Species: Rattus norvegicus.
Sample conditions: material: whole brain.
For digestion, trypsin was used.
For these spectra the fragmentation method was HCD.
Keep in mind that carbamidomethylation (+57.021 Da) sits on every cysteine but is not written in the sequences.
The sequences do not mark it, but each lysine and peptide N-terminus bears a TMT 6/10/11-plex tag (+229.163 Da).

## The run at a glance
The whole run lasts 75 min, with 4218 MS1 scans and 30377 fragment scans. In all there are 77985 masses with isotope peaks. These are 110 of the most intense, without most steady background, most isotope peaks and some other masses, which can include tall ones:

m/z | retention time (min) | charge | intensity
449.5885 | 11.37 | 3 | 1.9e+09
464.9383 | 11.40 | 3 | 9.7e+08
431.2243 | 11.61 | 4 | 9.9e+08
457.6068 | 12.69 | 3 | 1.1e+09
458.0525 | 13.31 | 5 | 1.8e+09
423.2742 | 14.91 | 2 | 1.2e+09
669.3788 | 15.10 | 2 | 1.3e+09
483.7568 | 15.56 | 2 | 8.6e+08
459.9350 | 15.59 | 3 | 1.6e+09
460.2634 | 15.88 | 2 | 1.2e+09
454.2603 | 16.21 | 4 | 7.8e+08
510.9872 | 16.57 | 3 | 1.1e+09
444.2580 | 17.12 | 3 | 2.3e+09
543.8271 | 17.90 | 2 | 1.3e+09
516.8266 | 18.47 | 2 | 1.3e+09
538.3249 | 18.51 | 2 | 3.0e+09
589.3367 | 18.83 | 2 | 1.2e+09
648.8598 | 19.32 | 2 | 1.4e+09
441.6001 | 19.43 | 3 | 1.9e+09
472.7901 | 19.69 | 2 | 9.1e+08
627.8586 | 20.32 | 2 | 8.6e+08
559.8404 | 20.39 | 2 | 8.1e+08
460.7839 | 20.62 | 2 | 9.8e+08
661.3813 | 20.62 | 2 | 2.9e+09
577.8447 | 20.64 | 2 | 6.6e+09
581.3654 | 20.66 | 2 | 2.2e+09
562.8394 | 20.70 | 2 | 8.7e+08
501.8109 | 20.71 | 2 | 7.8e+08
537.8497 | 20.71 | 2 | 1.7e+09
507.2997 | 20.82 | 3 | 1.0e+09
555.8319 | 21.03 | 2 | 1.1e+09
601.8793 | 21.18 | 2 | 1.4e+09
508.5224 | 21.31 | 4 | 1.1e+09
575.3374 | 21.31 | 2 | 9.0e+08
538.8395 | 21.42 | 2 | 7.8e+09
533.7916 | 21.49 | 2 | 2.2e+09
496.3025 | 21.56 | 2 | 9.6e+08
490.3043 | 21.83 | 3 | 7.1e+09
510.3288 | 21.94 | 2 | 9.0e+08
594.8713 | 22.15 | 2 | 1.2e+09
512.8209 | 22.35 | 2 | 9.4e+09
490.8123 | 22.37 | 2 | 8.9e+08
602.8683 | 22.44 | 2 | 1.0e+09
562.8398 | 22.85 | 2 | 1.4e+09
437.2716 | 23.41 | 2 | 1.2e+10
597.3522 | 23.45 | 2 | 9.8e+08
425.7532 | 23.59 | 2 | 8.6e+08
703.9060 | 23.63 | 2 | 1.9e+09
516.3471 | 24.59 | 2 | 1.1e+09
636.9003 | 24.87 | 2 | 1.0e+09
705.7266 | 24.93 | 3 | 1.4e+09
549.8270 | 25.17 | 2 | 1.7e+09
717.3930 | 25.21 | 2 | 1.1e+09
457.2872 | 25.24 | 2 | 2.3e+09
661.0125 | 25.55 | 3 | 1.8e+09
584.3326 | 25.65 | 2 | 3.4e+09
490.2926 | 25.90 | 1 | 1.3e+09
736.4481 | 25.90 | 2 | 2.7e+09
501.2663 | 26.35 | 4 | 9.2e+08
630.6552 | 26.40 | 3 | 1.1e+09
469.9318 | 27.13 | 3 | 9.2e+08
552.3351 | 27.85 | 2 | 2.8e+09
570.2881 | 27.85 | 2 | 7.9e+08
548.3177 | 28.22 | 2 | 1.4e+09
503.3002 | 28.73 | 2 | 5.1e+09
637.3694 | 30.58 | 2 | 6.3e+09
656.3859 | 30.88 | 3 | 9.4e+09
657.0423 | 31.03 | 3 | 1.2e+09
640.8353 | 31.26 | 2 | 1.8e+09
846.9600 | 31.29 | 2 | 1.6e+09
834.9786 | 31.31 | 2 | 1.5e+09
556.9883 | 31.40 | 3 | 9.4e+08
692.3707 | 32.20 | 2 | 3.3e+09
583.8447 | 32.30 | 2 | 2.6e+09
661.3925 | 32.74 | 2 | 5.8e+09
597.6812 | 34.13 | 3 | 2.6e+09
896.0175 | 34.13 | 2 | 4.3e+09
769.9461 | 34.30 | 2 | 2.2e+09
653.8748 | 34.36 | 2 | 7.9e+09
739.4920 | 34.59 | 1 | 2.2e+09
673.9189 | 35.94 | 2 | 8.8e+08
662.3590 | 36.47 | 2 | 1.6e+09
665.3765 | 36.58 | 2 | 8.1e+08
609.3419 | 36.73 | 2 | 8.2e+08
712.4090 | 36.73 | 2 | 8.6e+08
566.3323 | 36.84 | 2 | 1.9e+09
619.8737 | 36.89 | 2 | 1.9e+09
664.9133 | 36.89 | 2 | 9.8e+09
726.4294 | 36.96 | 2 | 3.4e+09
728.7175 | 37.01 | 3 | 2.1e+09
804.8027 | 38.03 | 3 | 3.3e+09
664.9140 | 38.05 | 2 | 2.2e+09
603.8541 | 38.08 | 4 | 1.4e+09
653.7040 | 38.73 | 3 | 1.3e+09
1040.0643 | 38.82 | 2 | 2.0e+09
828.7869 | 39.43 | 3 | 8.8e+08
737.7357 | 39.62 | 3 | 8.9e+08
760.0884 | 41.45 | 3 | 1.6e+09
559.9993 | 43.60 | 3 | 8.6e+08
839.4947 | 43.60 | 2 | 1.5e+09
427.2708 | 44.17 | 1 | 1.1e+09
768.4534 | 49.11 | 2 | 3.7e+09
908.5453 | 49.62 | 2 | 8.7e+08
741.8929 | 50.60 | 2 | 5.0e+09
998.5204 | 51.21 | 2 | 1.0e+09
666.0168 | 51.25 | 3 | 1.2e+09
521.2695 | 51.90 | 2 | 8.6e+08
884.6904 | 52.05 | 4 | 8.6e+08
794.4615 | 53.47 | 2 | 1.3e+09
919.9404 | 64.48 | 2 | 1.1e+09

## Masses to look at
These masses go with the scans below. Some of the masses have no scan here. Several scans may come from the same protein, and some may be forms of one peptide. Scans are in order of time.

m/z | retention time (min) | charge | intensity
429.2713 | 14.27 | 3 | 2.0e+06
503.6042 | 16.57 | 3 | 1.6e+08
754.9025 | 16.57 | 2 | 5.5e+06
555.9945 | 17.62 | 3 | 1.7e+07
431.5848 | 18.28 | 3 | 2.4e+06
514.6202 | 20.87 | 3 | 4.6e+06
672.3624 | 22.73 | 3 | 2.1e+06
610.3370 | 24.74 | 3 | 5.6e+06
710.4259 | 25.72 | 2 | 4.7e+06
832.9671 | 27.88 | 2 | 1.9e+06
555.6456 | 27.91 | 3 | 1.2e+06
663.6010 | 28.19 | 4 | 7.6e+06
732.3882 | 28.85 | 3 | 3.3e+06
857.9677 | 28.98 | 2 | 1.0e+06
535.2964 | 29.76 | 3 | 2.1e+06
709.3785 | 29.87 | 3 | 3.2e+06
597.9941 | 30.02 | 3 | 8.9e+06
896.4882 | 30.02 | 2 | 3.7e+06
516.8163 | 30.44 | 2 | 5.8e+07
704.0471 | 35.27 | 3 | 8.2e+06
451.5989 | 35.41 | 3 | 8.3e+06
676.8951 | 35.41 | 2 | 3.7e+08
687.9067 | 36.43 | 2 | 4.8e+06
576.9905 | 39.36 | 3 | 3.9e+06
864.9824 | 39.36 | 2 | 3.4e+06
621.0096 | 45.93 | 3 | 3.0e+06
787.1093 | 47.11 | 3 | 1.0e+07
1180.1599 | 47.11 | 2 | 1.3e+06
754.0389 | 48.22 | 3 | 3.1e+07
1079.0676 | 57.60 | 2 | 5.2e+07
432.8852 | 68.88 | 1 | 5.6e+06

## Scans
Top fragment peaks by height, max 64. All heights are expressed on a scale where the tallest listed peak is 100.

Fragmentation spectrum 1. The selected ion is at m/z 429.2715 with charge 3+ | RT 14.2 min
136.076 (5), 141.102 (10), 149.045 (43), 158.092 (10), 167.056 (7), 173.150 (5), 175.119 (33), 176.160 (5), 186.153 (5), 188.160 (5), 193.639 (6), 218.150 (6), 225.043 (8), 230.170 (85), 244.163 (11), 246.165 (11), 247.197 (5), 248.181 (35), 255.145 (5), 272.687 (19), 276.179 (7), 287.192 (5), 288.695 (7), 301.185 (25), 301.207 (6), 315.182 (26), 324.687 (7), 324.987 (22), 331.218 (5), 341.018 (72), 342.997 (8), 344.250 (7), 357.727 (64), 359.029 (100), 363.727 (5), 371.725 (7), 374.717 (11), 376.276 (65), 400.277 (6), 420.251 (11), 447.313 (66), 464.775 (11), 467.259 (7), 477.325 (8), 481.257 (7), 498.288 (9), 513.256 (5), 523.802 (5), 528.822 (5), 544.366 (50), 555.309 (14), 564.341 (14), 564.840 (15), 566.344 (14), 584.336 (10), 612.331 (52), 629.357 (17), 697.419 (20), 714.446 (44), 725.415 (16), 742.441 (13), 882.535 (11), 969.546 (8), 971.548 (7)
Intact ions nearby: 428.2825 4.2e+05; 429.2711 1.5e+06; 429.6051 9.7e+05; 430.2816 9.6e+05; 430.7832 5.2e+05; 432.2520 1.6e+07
ID: REGGLPAK (confidence 99%)
Assigned peaks:
b1²⁺ 193.64
tag ion 230.17
y3²⁺ 272.69
b4²⁺ 315.18
b5²⁺ 371.73
y1 376.28
b6²⁺ 420.25
y2 447.31
b2-NH3 498.29
y3 544.37
b3-NH3 555.31
b4-NH3 612.33
b4 629.36
a5 714.45
b5-NH3 725.42
b5 742.44

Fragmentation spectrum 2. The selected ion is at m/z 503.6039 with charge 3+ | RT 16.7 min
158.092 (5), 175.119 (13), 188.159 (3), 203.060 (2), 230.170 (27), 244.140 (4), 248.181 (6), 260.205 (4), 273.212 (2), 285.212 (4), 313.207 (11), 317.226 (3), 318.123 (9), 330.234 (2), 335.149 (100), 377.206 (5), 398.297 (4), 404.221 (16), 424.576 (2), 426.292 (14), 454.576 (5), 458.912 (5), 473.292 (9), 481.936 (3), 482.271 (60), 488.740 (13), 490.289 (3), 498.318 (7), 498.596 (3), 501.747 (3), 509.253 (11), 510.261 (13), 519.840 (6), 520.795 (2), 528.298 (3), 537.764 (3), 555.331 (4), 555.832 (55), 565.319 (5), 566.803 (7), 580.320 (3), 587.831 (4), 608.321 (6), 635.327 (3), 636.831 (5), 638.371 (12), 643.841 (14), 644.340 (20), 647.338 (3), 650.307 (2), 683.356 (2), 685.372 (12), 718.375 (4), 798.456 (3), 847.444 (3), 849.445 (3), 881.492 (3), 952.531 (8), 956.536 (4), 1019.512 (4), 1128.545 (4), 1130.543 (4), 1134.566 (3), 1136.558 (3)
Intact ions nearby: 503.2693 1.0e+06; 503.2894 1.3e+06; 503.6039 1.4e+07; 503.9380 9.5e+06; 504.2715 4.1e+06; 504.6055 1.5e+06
ID: M[Oxidation]LPDKDCR (confidence 99%)
Assigned peaks:
y1-NH3 158.09
y1 175.12
tag ion 230.17
y2-NH3 318.12
y2 335.15
b1 377.21
y4²⁺ 404.22
b2-CH4SO 426.29
precursor-CH4SO³⁺ 482.27
b2 490.29
y6-NH3²⁺ 501.75
y6²⁺ 510.26
y7²⁺ 566.80
b6²⁺ 587.83
b4-CH4SO 638.37
int. PDKD 685.37
y6 1019.51

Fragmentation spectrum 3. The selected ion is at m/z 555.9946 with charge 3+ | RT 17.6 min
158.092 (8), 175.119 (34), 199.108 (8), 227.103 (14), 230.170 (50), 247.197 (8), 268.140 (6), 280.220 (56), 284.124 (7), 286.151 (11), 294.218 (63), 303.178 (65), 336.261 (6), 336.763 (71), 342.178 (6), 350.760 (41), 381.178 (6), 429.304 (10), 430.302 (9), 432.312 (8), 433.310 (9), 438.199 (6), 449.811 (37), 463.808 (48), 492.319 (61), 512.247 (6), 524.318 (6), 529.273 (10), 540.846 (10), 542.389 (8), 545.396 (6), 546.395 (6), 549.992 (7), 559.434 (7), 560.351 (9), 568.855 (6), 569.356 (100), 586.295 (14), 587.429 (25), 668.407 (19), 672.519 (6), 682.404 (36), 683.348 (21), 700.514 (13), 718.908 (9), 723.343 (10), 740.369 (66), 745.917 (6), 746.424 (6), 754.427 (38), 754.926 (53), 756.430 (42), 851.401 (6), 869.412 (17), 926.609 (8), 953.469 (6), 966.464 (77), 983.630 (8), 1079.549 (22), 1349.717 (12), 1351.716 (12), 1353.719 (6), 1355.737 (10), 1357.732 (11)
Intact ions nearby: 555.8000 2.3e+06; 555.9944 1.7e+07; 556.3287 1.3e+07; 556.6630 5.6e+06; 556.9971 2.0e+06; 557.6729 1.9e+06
ID: KLPEGPGPEQR (confidence 99%)
Assigned peaks:
y1-NH3 158.09
y1 175.12
int. PE-CO 199.11
int. PE 227.10
tag ion 230.17
int. PEG 284.12
y2-NH3 286.15
b1²⁺ 294.22
y2 303.18
y6²⁺ 342.18
b2²⁺ 350.76
int. PEGP 381.18
int. PEGPG 438.20
b4²⁺ 463.81
b5²⁺ 492.32
y4-NH3 512.25
y4 529.27
b6²⁺ 540.85
precursor-H2O³⁺ 549.99
a1 559.43
b7-H2O²⁺ 560.35
b7²⁺ 569.36
y5 586.30
b1 587.43
a2 672.52
b9²⁺ 682.40
y6 683.35
b2 700.51
y7-NH3 723.34
y7 740.37
y8-H2O 851.40
y8 869.41
b4 926.61
y9 966.46
b5 983.63
y10 1079.55

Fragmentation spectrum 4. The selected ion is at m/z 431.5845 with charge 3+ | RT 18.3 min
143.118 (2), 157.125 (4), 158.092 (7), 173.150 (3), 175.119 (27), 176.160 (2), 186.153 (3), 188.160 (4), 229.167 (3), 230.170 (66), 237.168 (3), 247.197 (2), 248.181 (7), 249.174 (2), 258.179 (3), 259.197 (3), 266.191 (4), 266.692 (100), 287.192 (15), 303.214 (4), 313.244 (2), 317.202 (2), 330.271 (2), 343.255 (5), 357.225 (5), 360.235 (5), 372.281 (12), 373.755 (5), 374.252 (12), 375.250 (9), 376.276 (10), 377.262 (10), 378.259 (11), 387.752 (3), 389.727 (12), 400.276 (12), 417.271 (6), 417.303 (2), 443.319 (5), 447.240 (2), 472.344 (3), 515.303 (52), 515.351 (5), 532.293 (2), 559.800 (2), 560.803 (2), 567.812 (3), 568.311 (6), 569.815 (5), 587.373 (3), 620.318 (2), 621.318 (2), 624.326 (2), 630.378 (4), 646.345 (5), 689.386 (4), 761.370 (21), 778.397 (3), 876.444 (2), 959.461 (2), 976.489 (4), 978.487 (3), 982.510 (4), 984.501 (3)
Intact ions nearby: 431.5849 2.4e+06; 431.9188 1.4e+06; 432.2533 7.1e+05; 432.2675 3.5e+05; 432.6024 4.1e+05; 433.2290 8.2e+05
ID: GIDMDKR (confidence 99%)
Assigned peaks:
y1-NH3 158.09
y1 175.12
tag ion 230.17
y2-NH3²⁺ 258.18
a1 259.20
y2²⁺ 266.69
b1 287.19
a2 372.28
y4²⁺ 389.73
b2 400.28
y5²⁺ 447.24
b3 515.30
y2-NH3 515.35
y3-NH3 630.38
b4 646.35
b5 761.37
y5-NH3 876.44

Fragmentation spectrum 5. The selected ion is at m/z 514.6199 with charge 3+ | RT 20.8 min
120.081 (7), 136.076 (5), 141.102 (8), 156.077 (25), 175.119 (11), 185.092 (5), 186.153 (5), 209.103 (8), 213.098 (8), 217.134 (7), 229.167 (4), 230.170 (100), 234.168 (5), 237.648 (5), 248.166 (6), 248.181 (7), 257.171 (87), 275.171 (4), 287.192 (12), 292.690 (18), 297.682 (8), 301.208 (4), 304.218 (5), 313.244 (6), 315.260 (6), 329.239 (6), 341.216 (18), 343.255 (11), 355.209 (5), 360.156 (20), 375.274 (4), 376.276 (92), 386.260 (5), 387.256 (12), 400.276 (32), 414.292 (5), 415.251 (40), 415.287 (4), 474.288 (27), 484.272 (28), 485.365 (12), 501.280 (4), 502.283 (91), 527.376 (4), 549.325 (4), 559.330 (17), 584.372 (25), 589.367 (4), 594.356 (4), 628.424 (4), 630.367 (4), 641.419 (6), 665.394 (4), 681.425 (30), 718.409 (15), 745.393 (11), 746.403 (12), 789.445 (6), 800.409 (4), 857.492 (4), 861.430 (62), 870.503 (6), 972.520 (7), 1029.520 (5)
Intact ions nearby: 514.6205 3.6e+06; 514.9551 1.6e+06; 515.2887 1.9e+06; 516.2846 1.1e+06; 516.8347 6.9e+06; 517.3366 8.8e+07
ID: GQSPFDPAHK (confidence 99%)
Assigned peaks:
imm F 120.08
int. SP 185.09
int. AH 209.10
tag ion 230.17
y2²⁺ 257.17
b1 287.19
y3²⁺ 292.69
y4²⁺ 341.22
int. PFD 360.16
y1 376.28
a2 387.26
b2 415.25
a3 474.29
b3-H2O 484.27
b3 502.28
y3 584.37
y4 681.43
a5 718.41
b5 746.40
b6 861.43
b8 1029.52

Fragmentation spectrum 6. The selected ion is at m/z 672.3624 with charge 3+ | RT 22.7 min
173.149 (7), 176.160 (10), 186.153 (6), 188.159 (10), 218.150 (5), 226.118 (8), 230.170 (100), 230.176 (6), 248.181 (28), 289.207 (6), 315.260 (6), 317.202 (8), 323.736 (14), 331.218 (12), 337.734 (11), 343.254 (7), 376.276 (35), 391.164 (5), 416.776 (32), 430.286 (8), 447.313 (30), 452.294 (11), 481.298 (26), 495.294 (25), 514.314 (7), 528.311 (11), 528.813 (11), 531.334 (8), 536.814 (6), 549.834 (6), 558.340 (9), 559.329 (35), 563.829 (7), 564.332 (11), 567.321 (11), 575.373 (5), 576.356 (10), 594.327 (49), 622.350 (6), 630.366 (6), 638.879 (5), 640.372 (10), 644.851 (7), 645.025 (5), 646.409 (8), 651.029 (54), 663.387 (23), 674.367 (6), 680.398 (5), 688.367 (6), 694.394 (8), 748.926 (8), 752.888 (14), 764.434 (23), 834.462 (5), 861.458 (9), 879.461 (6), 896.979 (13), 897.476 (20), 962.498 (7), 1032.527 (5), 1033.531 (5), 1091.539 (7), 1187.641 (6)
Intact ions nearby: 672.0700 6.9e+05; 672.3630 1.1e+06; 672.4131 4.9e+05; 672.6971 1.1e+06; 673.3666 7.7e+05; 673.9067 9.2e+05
ID: SKWEM[Oxidation]DTSEAK (confidence 99%)
Assigned peaks:
tag ion 230.17
a1 289.21
b1 317.20
b2²⁺ 337.73
y1 376.28
y2-NH3 430.29
y2 447.31
b4²⁺ 495.29
y3-H2O 558.34
y3-NH3 559.33
y3 576.36
precursor-CH4SO³⁺ 651.03
y4 663.39
y5 764.43
y6-H2O 861.46
y6 879.46
y7-CH4SO 962.50
y8-CH4SO 1091.54
b6-CH4SO 1187.64

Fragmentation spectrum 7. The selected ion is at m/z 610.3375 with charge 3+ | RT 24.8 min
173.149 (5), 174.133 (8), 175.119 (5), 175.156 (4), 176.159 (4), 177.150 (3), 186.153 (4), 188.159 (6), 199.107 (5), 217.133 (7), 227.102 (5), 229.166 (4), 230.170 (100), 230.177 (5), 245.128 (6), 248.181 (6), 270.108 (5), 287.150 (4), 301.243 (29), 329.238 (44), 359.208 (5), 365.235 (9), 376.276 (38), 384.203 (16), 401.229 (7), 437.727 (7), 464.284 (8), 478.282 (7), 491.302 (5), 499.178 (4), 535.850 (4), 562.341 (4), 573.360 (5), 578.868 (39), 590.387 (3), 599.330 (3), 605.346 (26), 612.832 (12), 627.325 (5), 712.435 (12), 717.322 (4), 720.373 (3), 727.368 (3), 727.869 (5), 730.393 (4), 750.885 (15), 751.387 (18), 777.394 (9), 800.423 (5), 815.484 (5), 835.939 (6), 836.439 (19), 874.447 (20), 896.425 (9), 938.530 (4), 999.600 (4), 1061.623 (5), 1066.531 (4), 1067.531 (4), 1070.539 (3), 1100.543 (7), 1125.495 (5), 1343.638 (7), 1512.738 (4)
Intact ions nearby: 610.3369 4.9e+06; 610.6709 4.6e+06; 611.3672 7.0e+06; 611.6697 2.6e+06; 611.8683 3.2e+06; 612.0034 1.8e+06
ID: VPFRPEPGDGGDK (confidence 99%)
Assigned peaks:
tag ion 230.17
int. PGD 270.11
a1 301.24
b1 329.24
b4²⁺ 365.24
y1 376.28
int. PFR 401.23
y7²⁺ 437.73
b6²⁺ 478.28
y2 491.30
int. PGDGGD 499.18
b3 573.36
y4 605.35
b9²⁺ 612.83
int. PFRPE 627.33
b4-NH3 712.44
y5 720.37
b12²⁺ 727.37
b12²⁺+i 727.87
y12²⁺ 750.89
y12²⁺+i 751.39
y6 777.39
y7 874.45
b6-NH3 938.53
y9 1100.54

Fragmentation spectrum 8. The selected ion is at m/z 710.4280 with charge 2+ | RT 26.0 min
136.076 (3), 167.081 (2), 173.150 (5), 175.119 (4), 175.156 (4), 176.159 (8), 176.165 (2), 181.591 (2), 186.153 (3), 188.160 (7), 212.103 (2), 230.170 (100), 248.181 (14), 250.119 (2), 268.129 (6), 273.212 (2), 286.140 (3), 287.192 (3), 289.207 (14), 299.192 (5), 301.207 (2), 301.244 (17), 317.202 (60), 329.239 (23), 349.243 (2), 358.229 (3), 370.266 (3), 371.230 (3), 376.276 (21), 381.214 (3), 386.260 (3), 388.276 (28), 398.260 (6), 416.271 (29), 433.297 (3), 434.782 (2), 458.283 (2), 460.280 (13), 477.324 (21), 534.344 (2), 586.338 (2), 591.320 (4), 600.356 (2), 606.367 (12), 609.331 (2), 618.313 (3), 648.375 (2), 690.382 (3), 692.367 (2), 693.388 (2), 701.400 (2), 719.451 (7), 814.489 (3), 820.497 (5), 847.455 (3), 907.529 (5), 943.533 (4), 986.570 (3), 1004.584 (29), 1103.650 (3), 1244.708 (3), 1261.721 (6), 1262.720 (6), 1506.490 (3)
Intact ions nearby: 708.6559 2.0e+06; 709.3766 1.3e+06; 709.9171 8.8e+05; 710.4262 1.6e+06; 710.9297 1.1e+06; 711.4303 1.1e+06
ID: SVPSTLETK (confidence 99%)
Assigned peaks:
tag ion 230.17
int. PST-H2O 268.13
int. PST 286.14
a1 289.21
b1 317.20
y1 376.28
a2 388.28
b2-H2O 398.26
b2 416.27
y2 477.32
b4 600.36
y3 606.37
b5 701.40
y4 719.45
b6 814.49
y5 820.50
y6 907.53
b7 943.53
y7-H2O 986.57
y7 1004.58
y8 1103.65

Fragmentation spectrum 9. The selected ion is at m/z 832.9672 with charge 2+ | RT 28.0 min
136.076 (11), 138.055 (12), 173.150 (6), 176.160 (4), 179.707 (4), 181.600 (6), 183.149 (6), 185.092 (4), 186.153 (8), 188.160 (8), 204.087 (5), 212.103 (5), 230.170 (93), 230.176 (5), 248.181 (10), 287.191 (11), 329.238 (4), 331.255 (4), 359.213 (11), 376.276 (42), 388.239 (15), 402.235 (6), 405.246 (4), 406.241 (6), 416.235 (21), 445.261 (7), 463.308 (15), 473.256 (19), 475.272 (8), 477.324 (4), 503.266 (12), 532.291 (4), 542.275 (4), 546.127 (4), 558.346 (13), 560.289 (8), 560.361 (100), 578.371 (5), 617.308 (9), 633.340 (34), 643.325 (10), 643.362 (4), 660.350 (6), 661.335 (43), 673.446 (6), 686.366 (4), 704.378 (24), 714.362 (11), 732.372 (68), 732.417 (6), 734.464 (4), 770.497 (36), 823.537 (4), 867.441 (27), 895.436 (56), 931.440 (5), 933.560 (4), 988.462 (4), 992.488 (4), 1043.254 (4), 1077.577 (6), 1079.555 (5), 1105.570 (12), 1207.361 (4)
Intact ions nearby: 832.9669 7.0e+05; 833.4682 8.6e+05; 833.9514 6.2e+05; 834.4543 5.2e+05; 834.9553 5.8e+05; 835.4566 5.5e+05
ID: GESGTAYPLPSK (confidence 99%)
Assigned peaks:
imm Y 136.08
int. PS 185.09
tag ion 230.17
b1 287.19
y1 376.28
a2 388.24
b2 416.24
y2 463.31
a3 475.27
b3 503.27
a4 532.29
b4-H2O 542.28
b4 560.29
y3 560.36
a5 633.34
b5-H2O 643.33
b5 661.34
y4 673.45
a6 704.38
b6-H2O 714.36
b6 732.37
y5 770.50
a7 867.44
b7 895.44
y6 933.56
b8 992.49
a9 1077.58
b9 1105.57

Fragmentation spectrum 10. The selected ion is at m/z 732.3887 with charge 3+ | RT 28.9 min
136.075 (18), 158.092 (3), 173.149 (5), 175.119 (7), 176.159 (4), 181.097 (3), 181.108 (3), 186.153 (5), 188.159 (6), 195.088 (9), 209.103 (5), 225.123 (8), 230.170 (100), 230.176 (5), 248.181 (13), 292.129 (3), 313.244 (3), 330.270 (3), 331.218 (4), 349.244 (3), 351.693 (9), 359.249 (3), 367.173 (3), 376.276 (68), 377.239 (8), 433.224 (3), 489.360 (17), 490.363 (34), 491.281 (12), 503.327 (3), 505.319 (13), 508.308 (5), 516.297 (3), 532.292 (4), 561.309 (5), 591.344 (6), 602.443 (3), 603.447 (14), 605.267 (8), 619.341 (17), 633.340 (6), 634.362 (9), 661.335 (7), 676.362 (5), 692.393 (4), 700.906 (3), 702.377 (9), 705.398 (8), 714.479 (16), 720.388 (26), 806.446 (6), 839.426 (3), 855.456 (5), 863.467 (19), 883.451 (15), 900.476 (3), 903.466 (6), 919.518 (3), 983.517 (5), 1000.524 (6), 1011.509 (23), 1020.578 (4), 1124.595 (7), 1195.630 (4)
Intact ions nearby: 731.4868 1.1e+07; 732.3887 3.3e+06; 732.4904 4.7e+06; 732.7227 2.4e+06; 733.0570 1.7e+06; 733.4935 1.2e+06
ID: FNQTYQLAHGTAEEK (confidence 99%)
Assigned peaks:
imm Y 136.08
int. AH-CO 181.11
int. HG 195.09
int. AH 209.10
tag ion 230.17
int. YQ 292.13
a1 349.24
y1-NH3 359.25
int. AHGT 367.17
y1 376.28
b1 377.24
b2 491.28
y2 505.32
a3 591.34
b3 619.34
y3 634.36
a4 692.39
b4-H2O 702.38
y4 705.40
b4 720.39
y5 806.45
a5 855.46
y6 863.47
b5 883.45
a6 983.52
y7 1000.52
b6 1011.51
b7 1124.60
b8 1195.63

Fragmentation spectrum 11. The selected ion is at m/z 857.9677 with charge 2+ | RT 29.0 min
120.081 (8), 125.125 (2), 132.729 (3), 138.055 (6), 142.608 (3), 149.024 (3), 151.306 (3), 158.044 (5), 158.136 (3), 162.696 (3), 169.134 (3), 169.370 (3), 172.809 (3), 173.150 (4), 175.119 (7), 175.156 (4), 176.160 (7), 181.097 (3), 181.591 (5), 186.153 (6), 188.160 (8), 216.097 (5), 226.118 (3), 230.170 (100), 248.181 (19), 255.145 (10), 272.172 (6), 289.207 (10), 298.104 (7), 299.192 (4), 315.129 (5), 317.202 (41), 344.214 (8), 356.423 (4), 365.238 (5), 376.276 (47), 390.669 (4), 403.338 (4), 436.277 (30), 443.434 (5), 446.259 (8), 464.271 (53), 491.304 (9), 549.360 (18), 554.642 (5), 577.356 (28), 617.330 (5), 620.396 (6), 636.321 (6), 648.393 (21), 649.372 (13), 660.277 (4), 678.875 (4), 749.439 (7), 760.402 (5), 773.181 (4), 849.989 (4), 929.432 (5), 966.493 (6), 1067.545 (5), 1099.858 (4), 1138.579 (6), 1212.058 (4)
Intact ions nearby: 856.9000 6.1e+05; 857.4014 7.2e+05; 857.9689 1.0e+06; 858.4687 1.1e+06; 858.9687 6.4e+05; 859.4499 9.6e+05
ID: SFIATSTEGTDK (confidence 99%)
Assigned peaks:
imm F 120.08
tag ion 230.17
a1 289.21
b1 317.20
y1 376.28
a2 436.28
b2-H2O 446.26
b2 464.27
y2 491.30
a3 549.36
b3 577.36
y10-H2O²⁺ 617.33
a4 620.40
b4 648.39
y4 649.37
b5 749.44
y5-H2O 760.40
y7 966.49
y8 1067.55
y9 1138.58

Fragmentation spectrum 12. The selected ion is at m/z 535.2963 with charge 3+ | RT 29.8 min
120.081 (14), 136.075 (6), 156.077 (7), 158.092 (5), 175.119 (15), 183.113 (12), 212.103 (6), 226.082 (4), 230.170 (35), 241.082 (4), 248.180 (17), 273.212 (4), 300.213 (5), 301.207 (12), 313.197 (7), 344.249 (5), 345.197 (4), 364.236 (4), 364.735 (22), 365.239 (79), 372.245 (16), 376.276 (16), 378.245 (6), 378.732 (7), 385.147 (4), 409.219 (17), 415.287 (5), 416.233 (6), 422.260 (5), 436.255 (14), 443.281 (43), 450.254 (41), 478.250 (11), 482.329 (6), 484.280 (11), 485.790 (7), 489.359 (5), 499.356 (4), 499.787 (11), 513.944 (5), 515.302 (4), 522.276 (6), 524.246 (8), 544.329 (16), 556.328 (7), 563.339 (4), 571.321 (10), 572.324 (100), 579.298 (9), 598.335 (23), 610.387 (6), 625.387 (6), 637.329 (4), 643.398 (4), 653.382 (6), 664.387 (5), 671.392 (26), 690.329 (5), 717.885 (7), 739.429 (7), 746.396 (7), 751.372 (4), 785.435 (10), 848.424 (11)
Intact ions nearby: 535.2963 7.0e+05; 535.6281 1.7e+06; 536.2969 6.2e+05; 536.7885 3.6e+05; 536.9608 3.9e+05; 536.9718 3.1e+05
ID: RLQEPNLDFSR (confidence 99%)
Assigned peaks:
imm F 120.08
y1-NH3 158.09
y1 175.12
tag ion 230.17
b4²⁺ 378.73
y3 409.22
b2-NH3 482.33
b6²⁺ 484.28
b2 499.36
y4 524.25
b8²⁺ 598.34
b3-NH3 610.39
y5 637.33
b4-NH3 739.43
y6 751.37
y7 848.42

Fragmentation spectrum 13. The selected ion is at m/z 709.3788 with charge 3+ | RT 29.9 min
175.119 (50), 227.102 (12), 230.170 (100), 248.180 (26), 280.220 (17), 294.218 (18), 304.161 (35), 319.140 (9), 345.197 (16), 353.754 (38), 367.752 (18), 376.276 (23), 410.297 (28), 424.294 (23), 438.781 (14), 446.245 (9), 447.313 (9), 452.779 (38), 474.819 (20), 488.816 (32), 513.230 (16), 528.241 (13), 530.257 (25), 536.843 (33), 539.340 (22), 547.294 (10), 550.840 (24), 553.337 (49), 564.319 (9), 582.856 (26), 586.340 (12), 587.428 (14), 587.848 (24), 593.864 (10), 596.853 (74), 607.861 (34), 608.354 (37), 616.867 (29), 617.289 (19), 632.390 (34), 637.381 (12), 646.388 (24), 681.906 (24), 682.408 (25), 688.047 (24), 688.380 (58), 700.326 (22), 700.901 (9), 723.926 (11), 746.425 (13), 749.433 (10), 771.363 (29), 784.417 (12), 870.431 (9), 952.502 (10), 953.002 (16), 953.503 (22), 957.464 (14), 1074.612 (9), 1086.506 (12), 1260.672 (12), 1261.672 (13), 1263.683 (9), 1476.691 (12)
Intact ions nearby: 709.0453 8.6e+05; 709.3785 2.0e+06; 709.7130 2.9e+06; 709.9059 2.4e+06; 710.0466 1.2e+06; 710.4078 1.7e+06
ID: KFLEESVAM[Oxidation]SPEER (confidence 99%)
Assigned peaks:
y1 175.12
tag ion 230.17
b1²⁺ 294.22
y2 304.16
b2²⁺ 367.75
b3²⁺ 424.29
b4²⁺ 488.82
y4-NH3 513.23
y4 530.26
b5²⁺ 553.34
b1 587.43
b6-H2O²⁺ 587.85
b6²⁺ 596.85
y5 617.29
b7-H2O²⁺ 637.38
b7²⁺ 646.39
b8²⁺ 681.91
b8²⁺+i 682.41
precursor-CH4SO³⁺ 688.05
precursor-CH4SO³⁺+i 688.38
y6-CH4SO 700.33
b9-H2O²⁺ 746.43
y7-CH4SO 771.36
y8-CH4SO 870.43
y9-CH4SO 957.46
y10-CH4SO 1086.51

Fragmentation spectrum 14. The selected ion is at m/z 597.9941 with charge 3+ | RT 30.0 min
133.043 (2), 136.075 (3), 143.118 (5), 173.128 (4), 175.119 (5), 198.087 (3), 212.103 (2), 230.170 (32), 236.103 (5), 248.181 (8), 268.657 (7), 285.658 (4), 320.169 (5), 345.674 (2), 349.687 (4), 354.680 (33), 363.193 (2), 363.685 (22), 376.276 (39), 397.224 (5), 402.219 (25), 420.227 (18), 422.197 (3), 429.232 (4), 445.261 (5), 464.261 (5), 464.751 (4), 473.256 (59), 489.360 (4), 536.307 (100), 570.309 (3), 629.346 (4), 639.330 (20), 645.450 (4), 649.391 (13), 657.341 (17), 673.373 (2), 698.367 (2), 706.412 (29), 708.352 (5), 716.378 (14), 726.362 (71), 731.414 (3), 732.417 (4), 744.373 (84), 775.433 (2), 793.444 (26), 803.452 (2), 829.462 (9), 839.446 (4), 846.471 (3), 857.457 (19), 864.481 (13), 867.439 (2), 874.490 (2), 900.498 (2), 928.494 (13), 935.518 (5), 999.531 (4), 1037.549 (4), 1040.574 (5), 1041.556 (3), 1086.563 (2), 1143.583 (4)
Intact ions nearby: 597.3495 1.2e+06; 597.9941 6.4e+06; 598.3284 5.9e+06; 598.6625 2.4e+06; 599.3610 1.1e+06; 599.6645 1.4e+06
ID: GDAPSSLAASGICK (confidence 99%)
Assigned peaks:
imm C(cam) 133.04
tag ion 230.17
y2²⁺ 268.66
y1 376.28
y5²⁺ 397.22
b2 402.22
a3 445.26
b3 473.26
y2 536.31
b4 570.31
a5 629.35
b5-H2O 639.33
y3 649.39
b5 657.34
y4 706.41
a6 716.38
b6-H2O 726.36
b6 744.37
y5-H2O 775.43
y5 793.44
a7 829.46
b7-H2O 839.45
y6-H2O 846.47
b7 857.46
y6 864.48
a8 900.50
b8 928.49
y7 935.52
b9 999.53
b10 1086.56
b11 1143.58

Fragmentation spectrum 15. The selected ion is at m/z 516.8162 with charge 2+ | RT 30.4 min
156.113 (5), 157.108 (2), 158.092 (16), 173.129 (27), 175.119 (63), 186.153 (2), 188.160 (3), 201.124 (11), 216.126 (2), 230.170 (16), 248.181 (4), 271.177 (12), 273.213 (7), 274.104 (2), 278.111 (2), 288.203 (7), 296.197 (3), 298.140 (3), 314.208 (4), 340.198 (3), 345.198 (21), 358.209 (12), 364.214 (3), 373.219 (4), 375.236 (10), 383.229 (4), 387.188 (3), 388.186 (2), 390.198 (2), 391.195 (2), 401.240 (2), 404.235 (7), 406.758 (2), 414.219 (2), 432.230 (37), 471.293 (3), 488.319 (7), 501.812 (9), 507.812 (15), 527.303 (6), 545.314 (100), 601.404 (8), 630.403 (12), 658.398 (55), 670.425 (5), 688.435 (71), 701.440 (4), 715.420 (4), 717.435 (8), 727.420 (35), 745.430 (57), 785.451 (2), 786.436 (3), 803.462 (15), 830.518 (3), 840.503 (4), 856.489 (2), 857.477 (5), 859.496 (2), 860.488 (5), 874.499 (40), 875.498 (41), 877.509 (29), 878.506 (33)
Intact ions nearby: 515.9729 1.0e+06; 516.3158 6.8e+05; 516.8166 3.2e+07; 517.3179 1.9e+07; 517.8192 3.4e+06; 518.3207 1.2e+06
ID: DSLISIR (confidence 99%)
Assigned peaks:
y1-H2O 157.11
y1-NH3 158.09
int. SL-CO 173.13
y1 175.12
int. SL 201.12
tag ion 230.17
y2-NH3 271.18
y2 288.20
int. SLI-H2O 296.20
int. SLI 314.21
b1 345.20
y3-NH3 358.21
y3 375.24
int. SLIS 401.24
a2 404.24
b2-H2O 414.22
b2 432.23
y4-NH3 471.29
y4 488.32
precursor-H2O²⁺ 507.81
b3-H2O 527.30
b3 545.31
y5 601.40
a4 630.40
b4 658.40
y6-H2O 670.43
y6 688.44
a5 717.44
b5-H2O 727.42
b5 745.43
b6-H2O 840.50

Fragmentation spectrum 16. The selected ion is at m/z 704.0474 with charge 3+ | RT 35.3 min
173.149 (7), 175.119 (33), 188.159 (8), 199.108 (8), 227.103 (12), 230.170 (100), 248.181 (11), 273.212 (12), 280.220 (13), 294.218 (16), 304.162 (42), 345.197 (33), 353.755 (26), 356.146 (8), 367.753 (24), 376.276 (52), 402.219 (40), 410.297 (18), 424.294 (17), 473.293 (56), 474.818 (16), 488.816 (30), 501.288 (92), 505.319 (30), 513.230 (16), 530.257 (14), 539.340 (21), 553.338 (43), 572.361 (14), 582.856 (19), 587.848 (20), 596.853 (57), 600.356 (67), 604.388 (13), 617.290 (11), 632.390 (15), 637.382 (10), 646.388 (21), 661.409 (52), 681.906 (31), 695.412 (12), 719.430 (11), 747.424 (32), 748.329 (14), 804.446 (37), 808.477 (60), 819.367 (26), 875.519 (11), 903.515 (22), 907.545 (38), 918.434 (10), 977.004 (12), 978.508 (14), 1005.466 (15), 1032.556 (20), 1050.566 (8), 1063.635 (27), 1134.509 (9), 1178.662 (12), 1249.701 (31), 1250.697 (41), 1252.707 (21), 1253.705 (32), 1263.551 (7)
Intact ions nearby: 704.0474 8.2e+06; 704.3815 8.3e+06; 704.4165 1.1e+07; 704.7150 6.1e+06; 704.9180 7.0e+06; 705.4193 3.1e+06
Compared with scan 13, the neutral mass is about 15.99 Da lighter. The peaks in common include that scan's b5²⁺, b6²⁺, b7²⁺, b8²⁺, y1, y2, y4 and y5.
ID: KFLEESVAMSPEER (confidence 99%)
Assigned peaks:
y1 175.12
tag ion 230.17
b1²⁺ 294.22
y2 304.16
int. PEE 356.15
b2²⁺ 367.75
b3²⁺ 424.29
b4²⁺ 488.82
y4-NH3 513.23
y4 530.26
b5²⁺ 553.34
b6-H2O²⁺ 587.85
b6²⁺ 596.85
y5 617.29
b7-H2O²⁺ 637.38
b7²⁺ 646.39
b8²⁺ 681.91
b9²⁺ 747.42
y6 748.33
y7 819.37
y8 918.43
y9 1005.47
y10 1134.51
y11 1263.55
Looks chimeric with: DGVVFGVEK, charge 2, m/z 704.42; its peaks: y1 376.28, b2 402.22, b3 501.29, y2 505.32, b4 600.36, y3 604.39, y4 661.41, b6 804.45, y5 808.48, b7 903.52, y6 907.55, b8 1032.56, y8 1063.64

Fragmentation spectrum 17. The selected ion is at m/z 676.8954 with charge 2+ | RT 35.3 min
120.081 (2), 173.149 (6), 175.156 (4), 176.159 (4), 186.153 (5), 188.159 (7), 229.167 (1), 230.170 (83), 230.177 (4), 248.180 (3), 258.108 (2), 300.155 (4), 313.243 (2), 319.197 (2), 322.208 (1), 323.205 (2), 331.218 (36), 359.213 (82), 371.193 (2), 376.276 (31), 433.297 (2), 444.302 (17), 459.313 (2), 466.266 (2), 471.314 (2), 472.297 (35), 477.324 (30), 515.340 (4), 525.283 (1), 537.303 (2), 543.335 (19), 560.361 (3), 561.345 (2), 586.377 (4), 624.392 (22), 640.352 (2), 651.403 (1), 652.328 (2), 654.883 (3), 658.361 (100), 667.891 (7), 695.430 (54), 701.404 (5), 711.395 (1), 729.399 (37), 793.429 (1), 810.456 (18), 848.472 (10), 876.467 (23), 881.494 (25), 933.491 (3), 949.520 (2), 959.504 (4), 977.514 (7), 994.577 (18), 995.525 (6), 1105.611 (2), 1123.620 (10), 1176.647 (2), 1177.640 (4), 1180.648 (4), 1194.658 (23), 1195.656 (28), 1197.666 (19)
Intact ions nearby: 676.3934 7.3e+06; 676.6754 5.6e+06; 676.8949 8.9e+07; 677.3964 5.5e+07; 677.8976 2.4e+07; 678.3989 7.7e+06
ID: EIADAFTK (confidence 99%)
Assigned peaks:
imm F 120.08
tag ion 230.17
int. ADA 258.11
int. IAD 300.16
a1 331.22
b1 359.21
int. IADA 371.19
y1 376.28
a2 444.30
y2-H2O 459.31
b2 472.30
y2 477.32
a3 515.34
b3 543.34
y3 624.39
b4-H2O 640.35
b4 658.36
precursor-H2O²⁺ 667.89
y4 695.43
a5 701.40
b5-H2O 711.40
b5 729.40
y5-NH3 793.43
y5 810.46
a6 848.47
b6 876.47
y6 881.49
a7 949.52
b7-H2O 959.50
b7 977.51
y7 994.58

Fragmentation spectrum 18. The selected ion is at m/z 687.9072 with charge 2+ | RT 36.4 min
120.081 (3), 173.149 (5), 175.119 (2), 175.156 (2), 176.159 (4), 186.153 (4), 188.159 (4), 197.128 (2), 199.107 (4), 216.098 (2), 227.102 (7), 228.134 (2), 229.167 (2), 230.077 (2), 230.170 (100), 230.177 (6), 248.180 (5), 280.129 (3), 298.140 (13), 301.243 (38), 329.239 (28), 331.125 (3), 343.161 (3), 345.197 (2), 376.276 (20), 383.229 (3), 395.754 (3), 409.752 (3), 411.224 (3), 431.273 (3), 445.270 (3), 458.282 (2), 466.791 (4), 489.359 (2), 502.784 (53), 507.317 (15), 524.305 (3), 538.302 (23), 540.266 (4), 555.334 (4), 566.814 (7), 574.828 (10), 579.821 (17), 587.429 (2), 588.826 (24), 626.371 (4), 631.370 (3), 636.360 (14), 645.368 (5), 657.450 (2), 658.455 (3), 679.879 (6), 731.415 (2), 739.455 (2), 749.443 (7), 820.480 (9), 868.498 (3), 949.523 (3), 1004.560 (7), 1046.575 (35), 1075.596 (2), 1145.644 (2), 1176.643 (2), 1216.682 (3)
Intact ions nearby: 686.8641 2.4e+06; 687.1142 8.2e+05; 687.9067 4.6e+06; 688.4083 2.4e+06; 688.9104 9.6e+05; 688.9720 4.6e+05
ID: VPEALEMK (confidence 99%)
Assigned peaks:
tag ion 230.17
int. PEA-H2O 280.13
int. PEA 298.14
a1 301.24
b1 329.24
y1 376.28
int. PEAL 411.22
y2 507.32
int. PEALE 540.27
b3 555.33
b4 626.37
y3 636.36
b5 739.46
y4 749.44
y5 820.48
b6 868.50
y6 949.52
y7 1046.58

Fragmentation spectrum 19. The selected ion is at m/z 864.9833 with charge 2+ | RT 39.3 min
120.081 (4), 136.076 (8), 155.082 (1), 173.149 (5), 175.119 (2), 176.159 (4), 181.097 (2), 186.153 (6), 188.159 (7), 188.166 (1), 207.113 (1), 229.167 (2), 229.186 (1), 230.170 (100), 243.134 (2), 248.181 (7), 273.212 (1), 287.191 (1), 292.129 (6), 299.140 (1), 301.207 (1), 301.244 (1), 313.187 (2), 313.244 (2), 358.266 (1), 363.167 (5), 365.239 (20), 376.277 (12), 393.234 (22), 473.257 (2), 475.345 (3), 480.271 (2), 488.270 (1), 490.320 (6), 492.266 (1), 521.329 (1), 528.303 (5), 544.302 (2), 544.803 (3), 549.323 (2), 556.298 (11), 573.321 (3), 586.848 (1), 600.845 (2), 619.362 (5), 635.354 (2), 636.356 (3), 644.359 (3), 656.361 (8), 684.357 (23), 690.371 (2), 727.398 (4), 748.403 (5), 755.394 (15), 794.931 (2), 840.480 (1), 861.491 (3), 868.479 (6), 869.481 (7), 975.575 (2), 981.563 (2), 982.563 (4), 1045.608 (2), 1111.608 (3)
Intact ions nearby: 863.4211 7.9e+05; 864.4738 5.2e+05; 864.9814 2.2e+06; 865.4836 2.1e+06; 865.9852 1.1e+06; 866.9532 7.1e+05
ID: YYQAILEENK (confidence 99%)
Assigned peaks:
imm Y 136.08
tag ion 230.17
int. LE 243.13
int. YQ 292.13
int. QAI 313.19
y1-H2O 358.27
int. YQA 363.17
a1 365.24
y1 376.28
b1 393.23
y2 490.32
a2 528.30
b2 556.30
y3 619.36
a3 656.36
b3 684.36
a4 727.40
y4 748.40
b4 755.39
a5 840.48
y5 861.49
b5 868.48
b6 981.56
y7 1045.61

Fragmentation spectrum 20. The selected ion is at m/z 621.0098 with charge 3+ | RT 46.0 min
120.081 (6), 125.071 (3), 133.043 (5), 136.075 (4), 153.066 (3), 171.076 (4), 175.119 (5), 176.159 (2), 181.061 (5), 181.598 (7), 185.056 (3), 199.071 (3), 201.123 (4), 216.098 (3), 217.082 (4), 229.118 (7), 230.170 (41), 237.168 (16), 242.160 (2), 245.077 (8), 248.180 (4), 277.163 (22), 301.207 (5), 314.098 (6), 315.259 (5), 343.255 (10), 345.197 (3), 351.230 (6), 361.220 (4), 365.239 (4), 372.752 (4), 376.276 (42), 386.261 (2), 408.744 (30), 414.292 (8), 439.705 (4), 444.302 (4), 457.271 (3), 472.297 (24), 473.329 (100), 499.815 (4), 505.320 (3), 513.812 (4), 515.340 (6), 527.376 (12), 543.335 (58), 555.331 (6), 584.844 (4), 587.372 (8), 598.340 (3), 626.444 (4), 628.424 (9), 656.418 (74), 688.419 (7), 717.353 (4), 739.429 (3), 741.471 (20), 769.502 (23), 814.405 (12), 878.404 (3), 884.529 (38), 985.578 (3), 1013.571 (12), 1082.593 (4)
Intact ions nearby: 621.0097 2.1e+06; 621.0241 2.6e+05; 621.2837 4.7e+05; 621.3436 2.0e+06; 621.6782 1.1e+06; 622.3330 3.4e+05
ID: LEALLDECTNPK (confidence 99%)
Assigned peaks:
imm C(cam) 133.04
int. LD-CO 201.12
int. TN 216.10
int. DE-CO 217.08
int. LD 229.12
tag ion 230.17
y2²⁺ 237.17
int. DE 245.08
a1 315.26
b1 343.26
y1 376.28
a2 444.30
b2 472.30
y2 473.33
a3 515.34
b3 543.34
y3 587.37
a4 628.42
b4 656.42
y4 688.42
b5 769.50
b6 884.53
a7 985.58
b7 1013.57

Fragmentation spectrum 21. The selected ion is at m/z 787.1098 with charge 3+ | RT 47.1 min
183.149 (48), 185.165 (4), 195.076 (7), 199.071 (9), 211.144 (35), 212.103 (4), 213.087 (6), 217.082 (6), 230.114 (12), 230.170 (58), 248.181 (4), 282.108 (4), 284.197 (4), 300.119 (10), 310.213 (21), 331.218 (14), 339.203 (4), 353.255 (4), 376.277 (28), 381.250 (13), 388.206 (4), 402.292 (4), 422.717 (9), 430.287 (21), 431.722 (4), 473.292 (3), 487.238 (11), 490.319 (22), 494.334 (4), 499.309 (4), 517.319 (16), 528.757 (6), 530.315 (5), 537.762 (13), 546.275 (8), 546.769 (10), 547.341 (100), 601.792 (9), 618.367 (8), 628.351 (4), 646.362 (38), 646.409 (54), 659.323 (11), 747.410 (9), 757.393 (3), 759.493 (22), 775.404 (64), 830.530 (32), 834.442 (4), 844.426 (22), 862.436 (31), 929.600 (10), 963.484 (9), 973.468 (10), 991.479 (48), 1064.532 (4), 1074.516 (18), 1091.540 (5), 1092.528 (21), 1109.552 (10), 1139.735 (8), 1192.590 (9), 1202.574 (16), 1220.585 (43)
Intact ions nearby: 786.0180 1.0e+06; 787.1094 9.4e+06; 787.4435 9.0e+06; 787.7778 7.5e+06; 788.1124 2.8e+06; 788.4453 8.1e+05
ID: TVSEESETQPLVALVGNK (confidence 99%)
Assigned peaks:
int. PL-CO 183.15
int. SE-H2O 199.07
int. PL 211.14
int. TQ-H2O 212.10
int. SE 217.08
int. TQ 230.11
tag ion 230.17
int. LVA 284.20
int. PLV 310.21
b1 331.22
int. QPL 339.20
y1 376.28
int. PLVA 381.25
a2 402.29
b2 430.29
y2-NH3 473.29
y2 490.32
int. PLVAL 494.33
b3-H2O 499.31
b3 517.32
y3-NH3 530.32
y3 547.34
a4 618.37
b4-H2O 628.35
b4 646.36
y4 646.41
a5 747.41
b5-H2O 757.39
y5 759.49
b5 775.40
y6 830.53
a6 834.44
b6-H2O 844.43
b6 862.44
y7 929.60
a7 963.48
b7-H2O 973.47
b7 991.48
a8 1064.53
b8-H2O 1074.52
b8 1092.53
y9 1139.74
a9 1192.59
b9-H2O 1202.57
b9 1220.59

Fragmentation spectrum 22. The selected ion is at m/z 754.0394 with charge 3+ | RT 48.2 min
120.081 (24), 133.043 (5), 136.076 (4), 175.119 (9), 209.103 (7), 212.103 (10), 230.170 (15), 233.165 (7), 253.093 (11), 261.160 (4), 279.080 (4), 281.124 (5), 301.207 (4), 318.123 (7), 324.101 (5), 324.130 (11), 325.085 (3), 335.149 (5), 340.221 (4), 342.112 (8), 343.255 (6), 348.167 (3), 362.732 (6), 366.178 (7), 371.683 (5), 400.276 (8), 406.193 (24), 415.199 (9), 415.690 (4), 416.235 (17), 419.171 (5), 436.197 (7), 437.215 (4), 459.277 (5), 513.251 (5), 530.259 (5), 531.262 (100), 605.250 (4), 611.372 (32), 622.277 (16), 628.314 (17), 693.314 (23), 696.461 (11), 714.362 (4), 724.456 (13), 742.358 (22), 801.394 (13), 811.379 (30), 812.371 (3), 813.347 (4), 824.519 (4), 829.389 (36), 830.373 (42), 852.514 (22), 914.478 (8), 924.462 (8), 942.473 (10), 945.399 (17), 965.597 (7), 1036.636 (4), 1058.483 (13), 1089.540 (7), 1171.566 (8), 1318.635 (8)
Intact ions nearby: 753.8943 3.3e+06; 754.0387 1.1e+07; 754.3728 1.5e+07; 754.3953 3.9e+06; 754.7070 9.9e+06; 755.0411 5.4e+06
ID: ADDPNSIFLIDHAWTCR (confidence 99%)
Assigned peaks:
imm F 120.08
imm C(cam) 133.04
y1 175.12
int. HA 209.10
int. PN 212.10
tag ion 230.17
int. IF-CO 233.17
int. DH 253.09
int. IF 261.16
b1 301.21
y2-NH3 318.12
int. DHA 324.13
y2 335.15
int. IDH 366.18
y6²⁺ 415.69
b2 416.24
y3-NH3 419.17
y3 436.20
int. IDHA 437.22
b3-H2O 513.25
b3 531.26
y4-NH3 605.25
y4 622.28
b4 628.31
y5 693.31
a5 714.36
b5 742.36
a6 801.39
b6-H2O 811.38
y6-NH3 813.35
b6 829.39
y6 830.37
a7 914.48
b7-H2O 924.46
b7 942.47
y7 945.40
y8 1058.48
b8 1089.54
y9 1171.57
y10 1318.64

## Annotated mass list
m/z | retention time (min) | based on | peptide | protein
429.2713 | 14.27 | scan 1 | REGGLPAK | Bod1l1
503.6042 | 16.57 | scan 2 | M[Oxidation]LPDKDCR | Cfl1
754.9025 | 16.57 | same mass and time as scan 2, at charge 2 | M[Oxidation]LPDKDCR | Cfl1
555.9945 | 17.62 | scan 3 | KLPEGPGPEQR | Arhgef11
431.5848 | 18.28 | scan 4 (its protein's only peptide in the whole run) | GIDMDKR | Nol9 (rests on one peptide)
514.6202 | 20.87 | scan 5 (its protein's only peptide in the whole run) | GQSPFDPAHK | Sema4a (rests on one peptide)
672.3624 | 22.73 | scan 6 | SKWEM[Oxidation]DTSEAK | Ylpm1
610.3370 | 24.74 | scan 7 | VPFRPEPGDGGDK | Ylpm1
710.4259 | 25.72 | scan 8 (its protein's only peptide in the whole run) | SVPSTLETK | Type II brain 4.1 minor isoform (Q9JMB2) (rests on one peptide)
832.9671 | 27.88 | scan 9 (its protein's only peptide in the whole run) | GESGTAYPLPSK | Tanc1 (rests on one peptide)
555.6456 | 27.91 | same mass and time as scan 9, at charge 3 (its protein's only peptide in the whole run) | GESGTAYPLPSK | Tanc1 (rests on one peptide)
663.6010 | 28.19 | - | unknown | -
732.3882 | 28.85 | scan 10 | FNQTYQLAHGTAEEK | Ttll12
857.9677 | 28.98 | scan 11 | SFIATSTEGTDK | Bod1l1
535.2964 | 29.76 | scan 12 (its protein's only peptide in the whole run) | RLQEPNLDFSR | Nup205 (rests on one peptide)
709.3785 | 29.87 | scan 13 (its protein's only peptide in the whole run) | KFLEESVAM[Oxidation]SPEER | Uchl3 (rests on one peptide)
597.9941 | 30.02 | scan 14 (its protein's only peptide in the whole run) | GDAPSSLAASGICK | Garnl3 (rests on one peptide)
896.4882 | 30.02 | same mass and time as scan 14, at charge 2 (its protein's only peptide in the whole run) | GDAPSSLAASGICK | Garnl3 (rests on one peptide)
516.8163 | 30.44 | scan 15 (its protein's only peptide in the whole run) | DSLISIR | Grm1 (rests on one peptide)
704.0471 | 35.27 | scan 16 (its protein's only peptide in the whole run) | KFLEESVAMSPEER | Uchl3 (rests on one peptide)
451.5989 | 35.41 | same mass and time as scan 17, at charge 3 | EIADAFTK | Aldh9a1
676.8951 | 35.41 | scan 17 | EIADAFTK | Aldh9a1
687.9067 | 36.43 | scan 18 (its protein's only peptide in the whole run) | VPEALEMK | Gabra3 (rests on one peptide)
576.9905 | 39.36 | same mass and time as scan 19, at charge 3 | YYQAILEENK | Ttll12
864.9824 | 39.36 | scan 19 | YYQAILEENK | Ttll12
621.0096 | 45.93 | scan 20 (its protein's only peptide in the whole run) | LEALLDECTNPK | Dipk2a (rests on one peptide)
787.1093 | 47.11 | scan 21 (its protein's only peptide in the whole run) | TVSEESETQPLVALVGNK | Rab28 (rests on one peptide)
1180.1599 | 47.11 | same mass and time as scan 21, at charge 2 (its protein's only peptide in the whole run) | TVSEESETQPLVALVGNK | Rab28 (rests on one peptide)
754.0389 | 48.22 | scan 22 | ADDPNSIFLIDHAWTCR | Ttll12
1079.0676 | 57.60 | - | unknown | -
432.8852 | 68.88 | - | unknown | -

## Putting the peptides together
- Scans 1 and 11: 2 peptides of Biorientation of chromosomes in cell division 1-like 1 (Bod1l1, M0RC54). These scans cover residues 1500-1511 and 2542-2549 of its 3039 residues.
- Scans 6 and 7: 2 peptides of YLP motif-containing protein 1 (Ylpm1, A0A0G2JYQ3). These scans cover residues 1150-1162 and 2028-2038 of its 2131 residues.
- Scans 10, 19 and 22: 3 peptides of Tubulin tyrosine ligase like 12 (Ttll12, D4A1Q9). These scans cover residues 155-171, 217-231 and 322-331 of its 688 residues.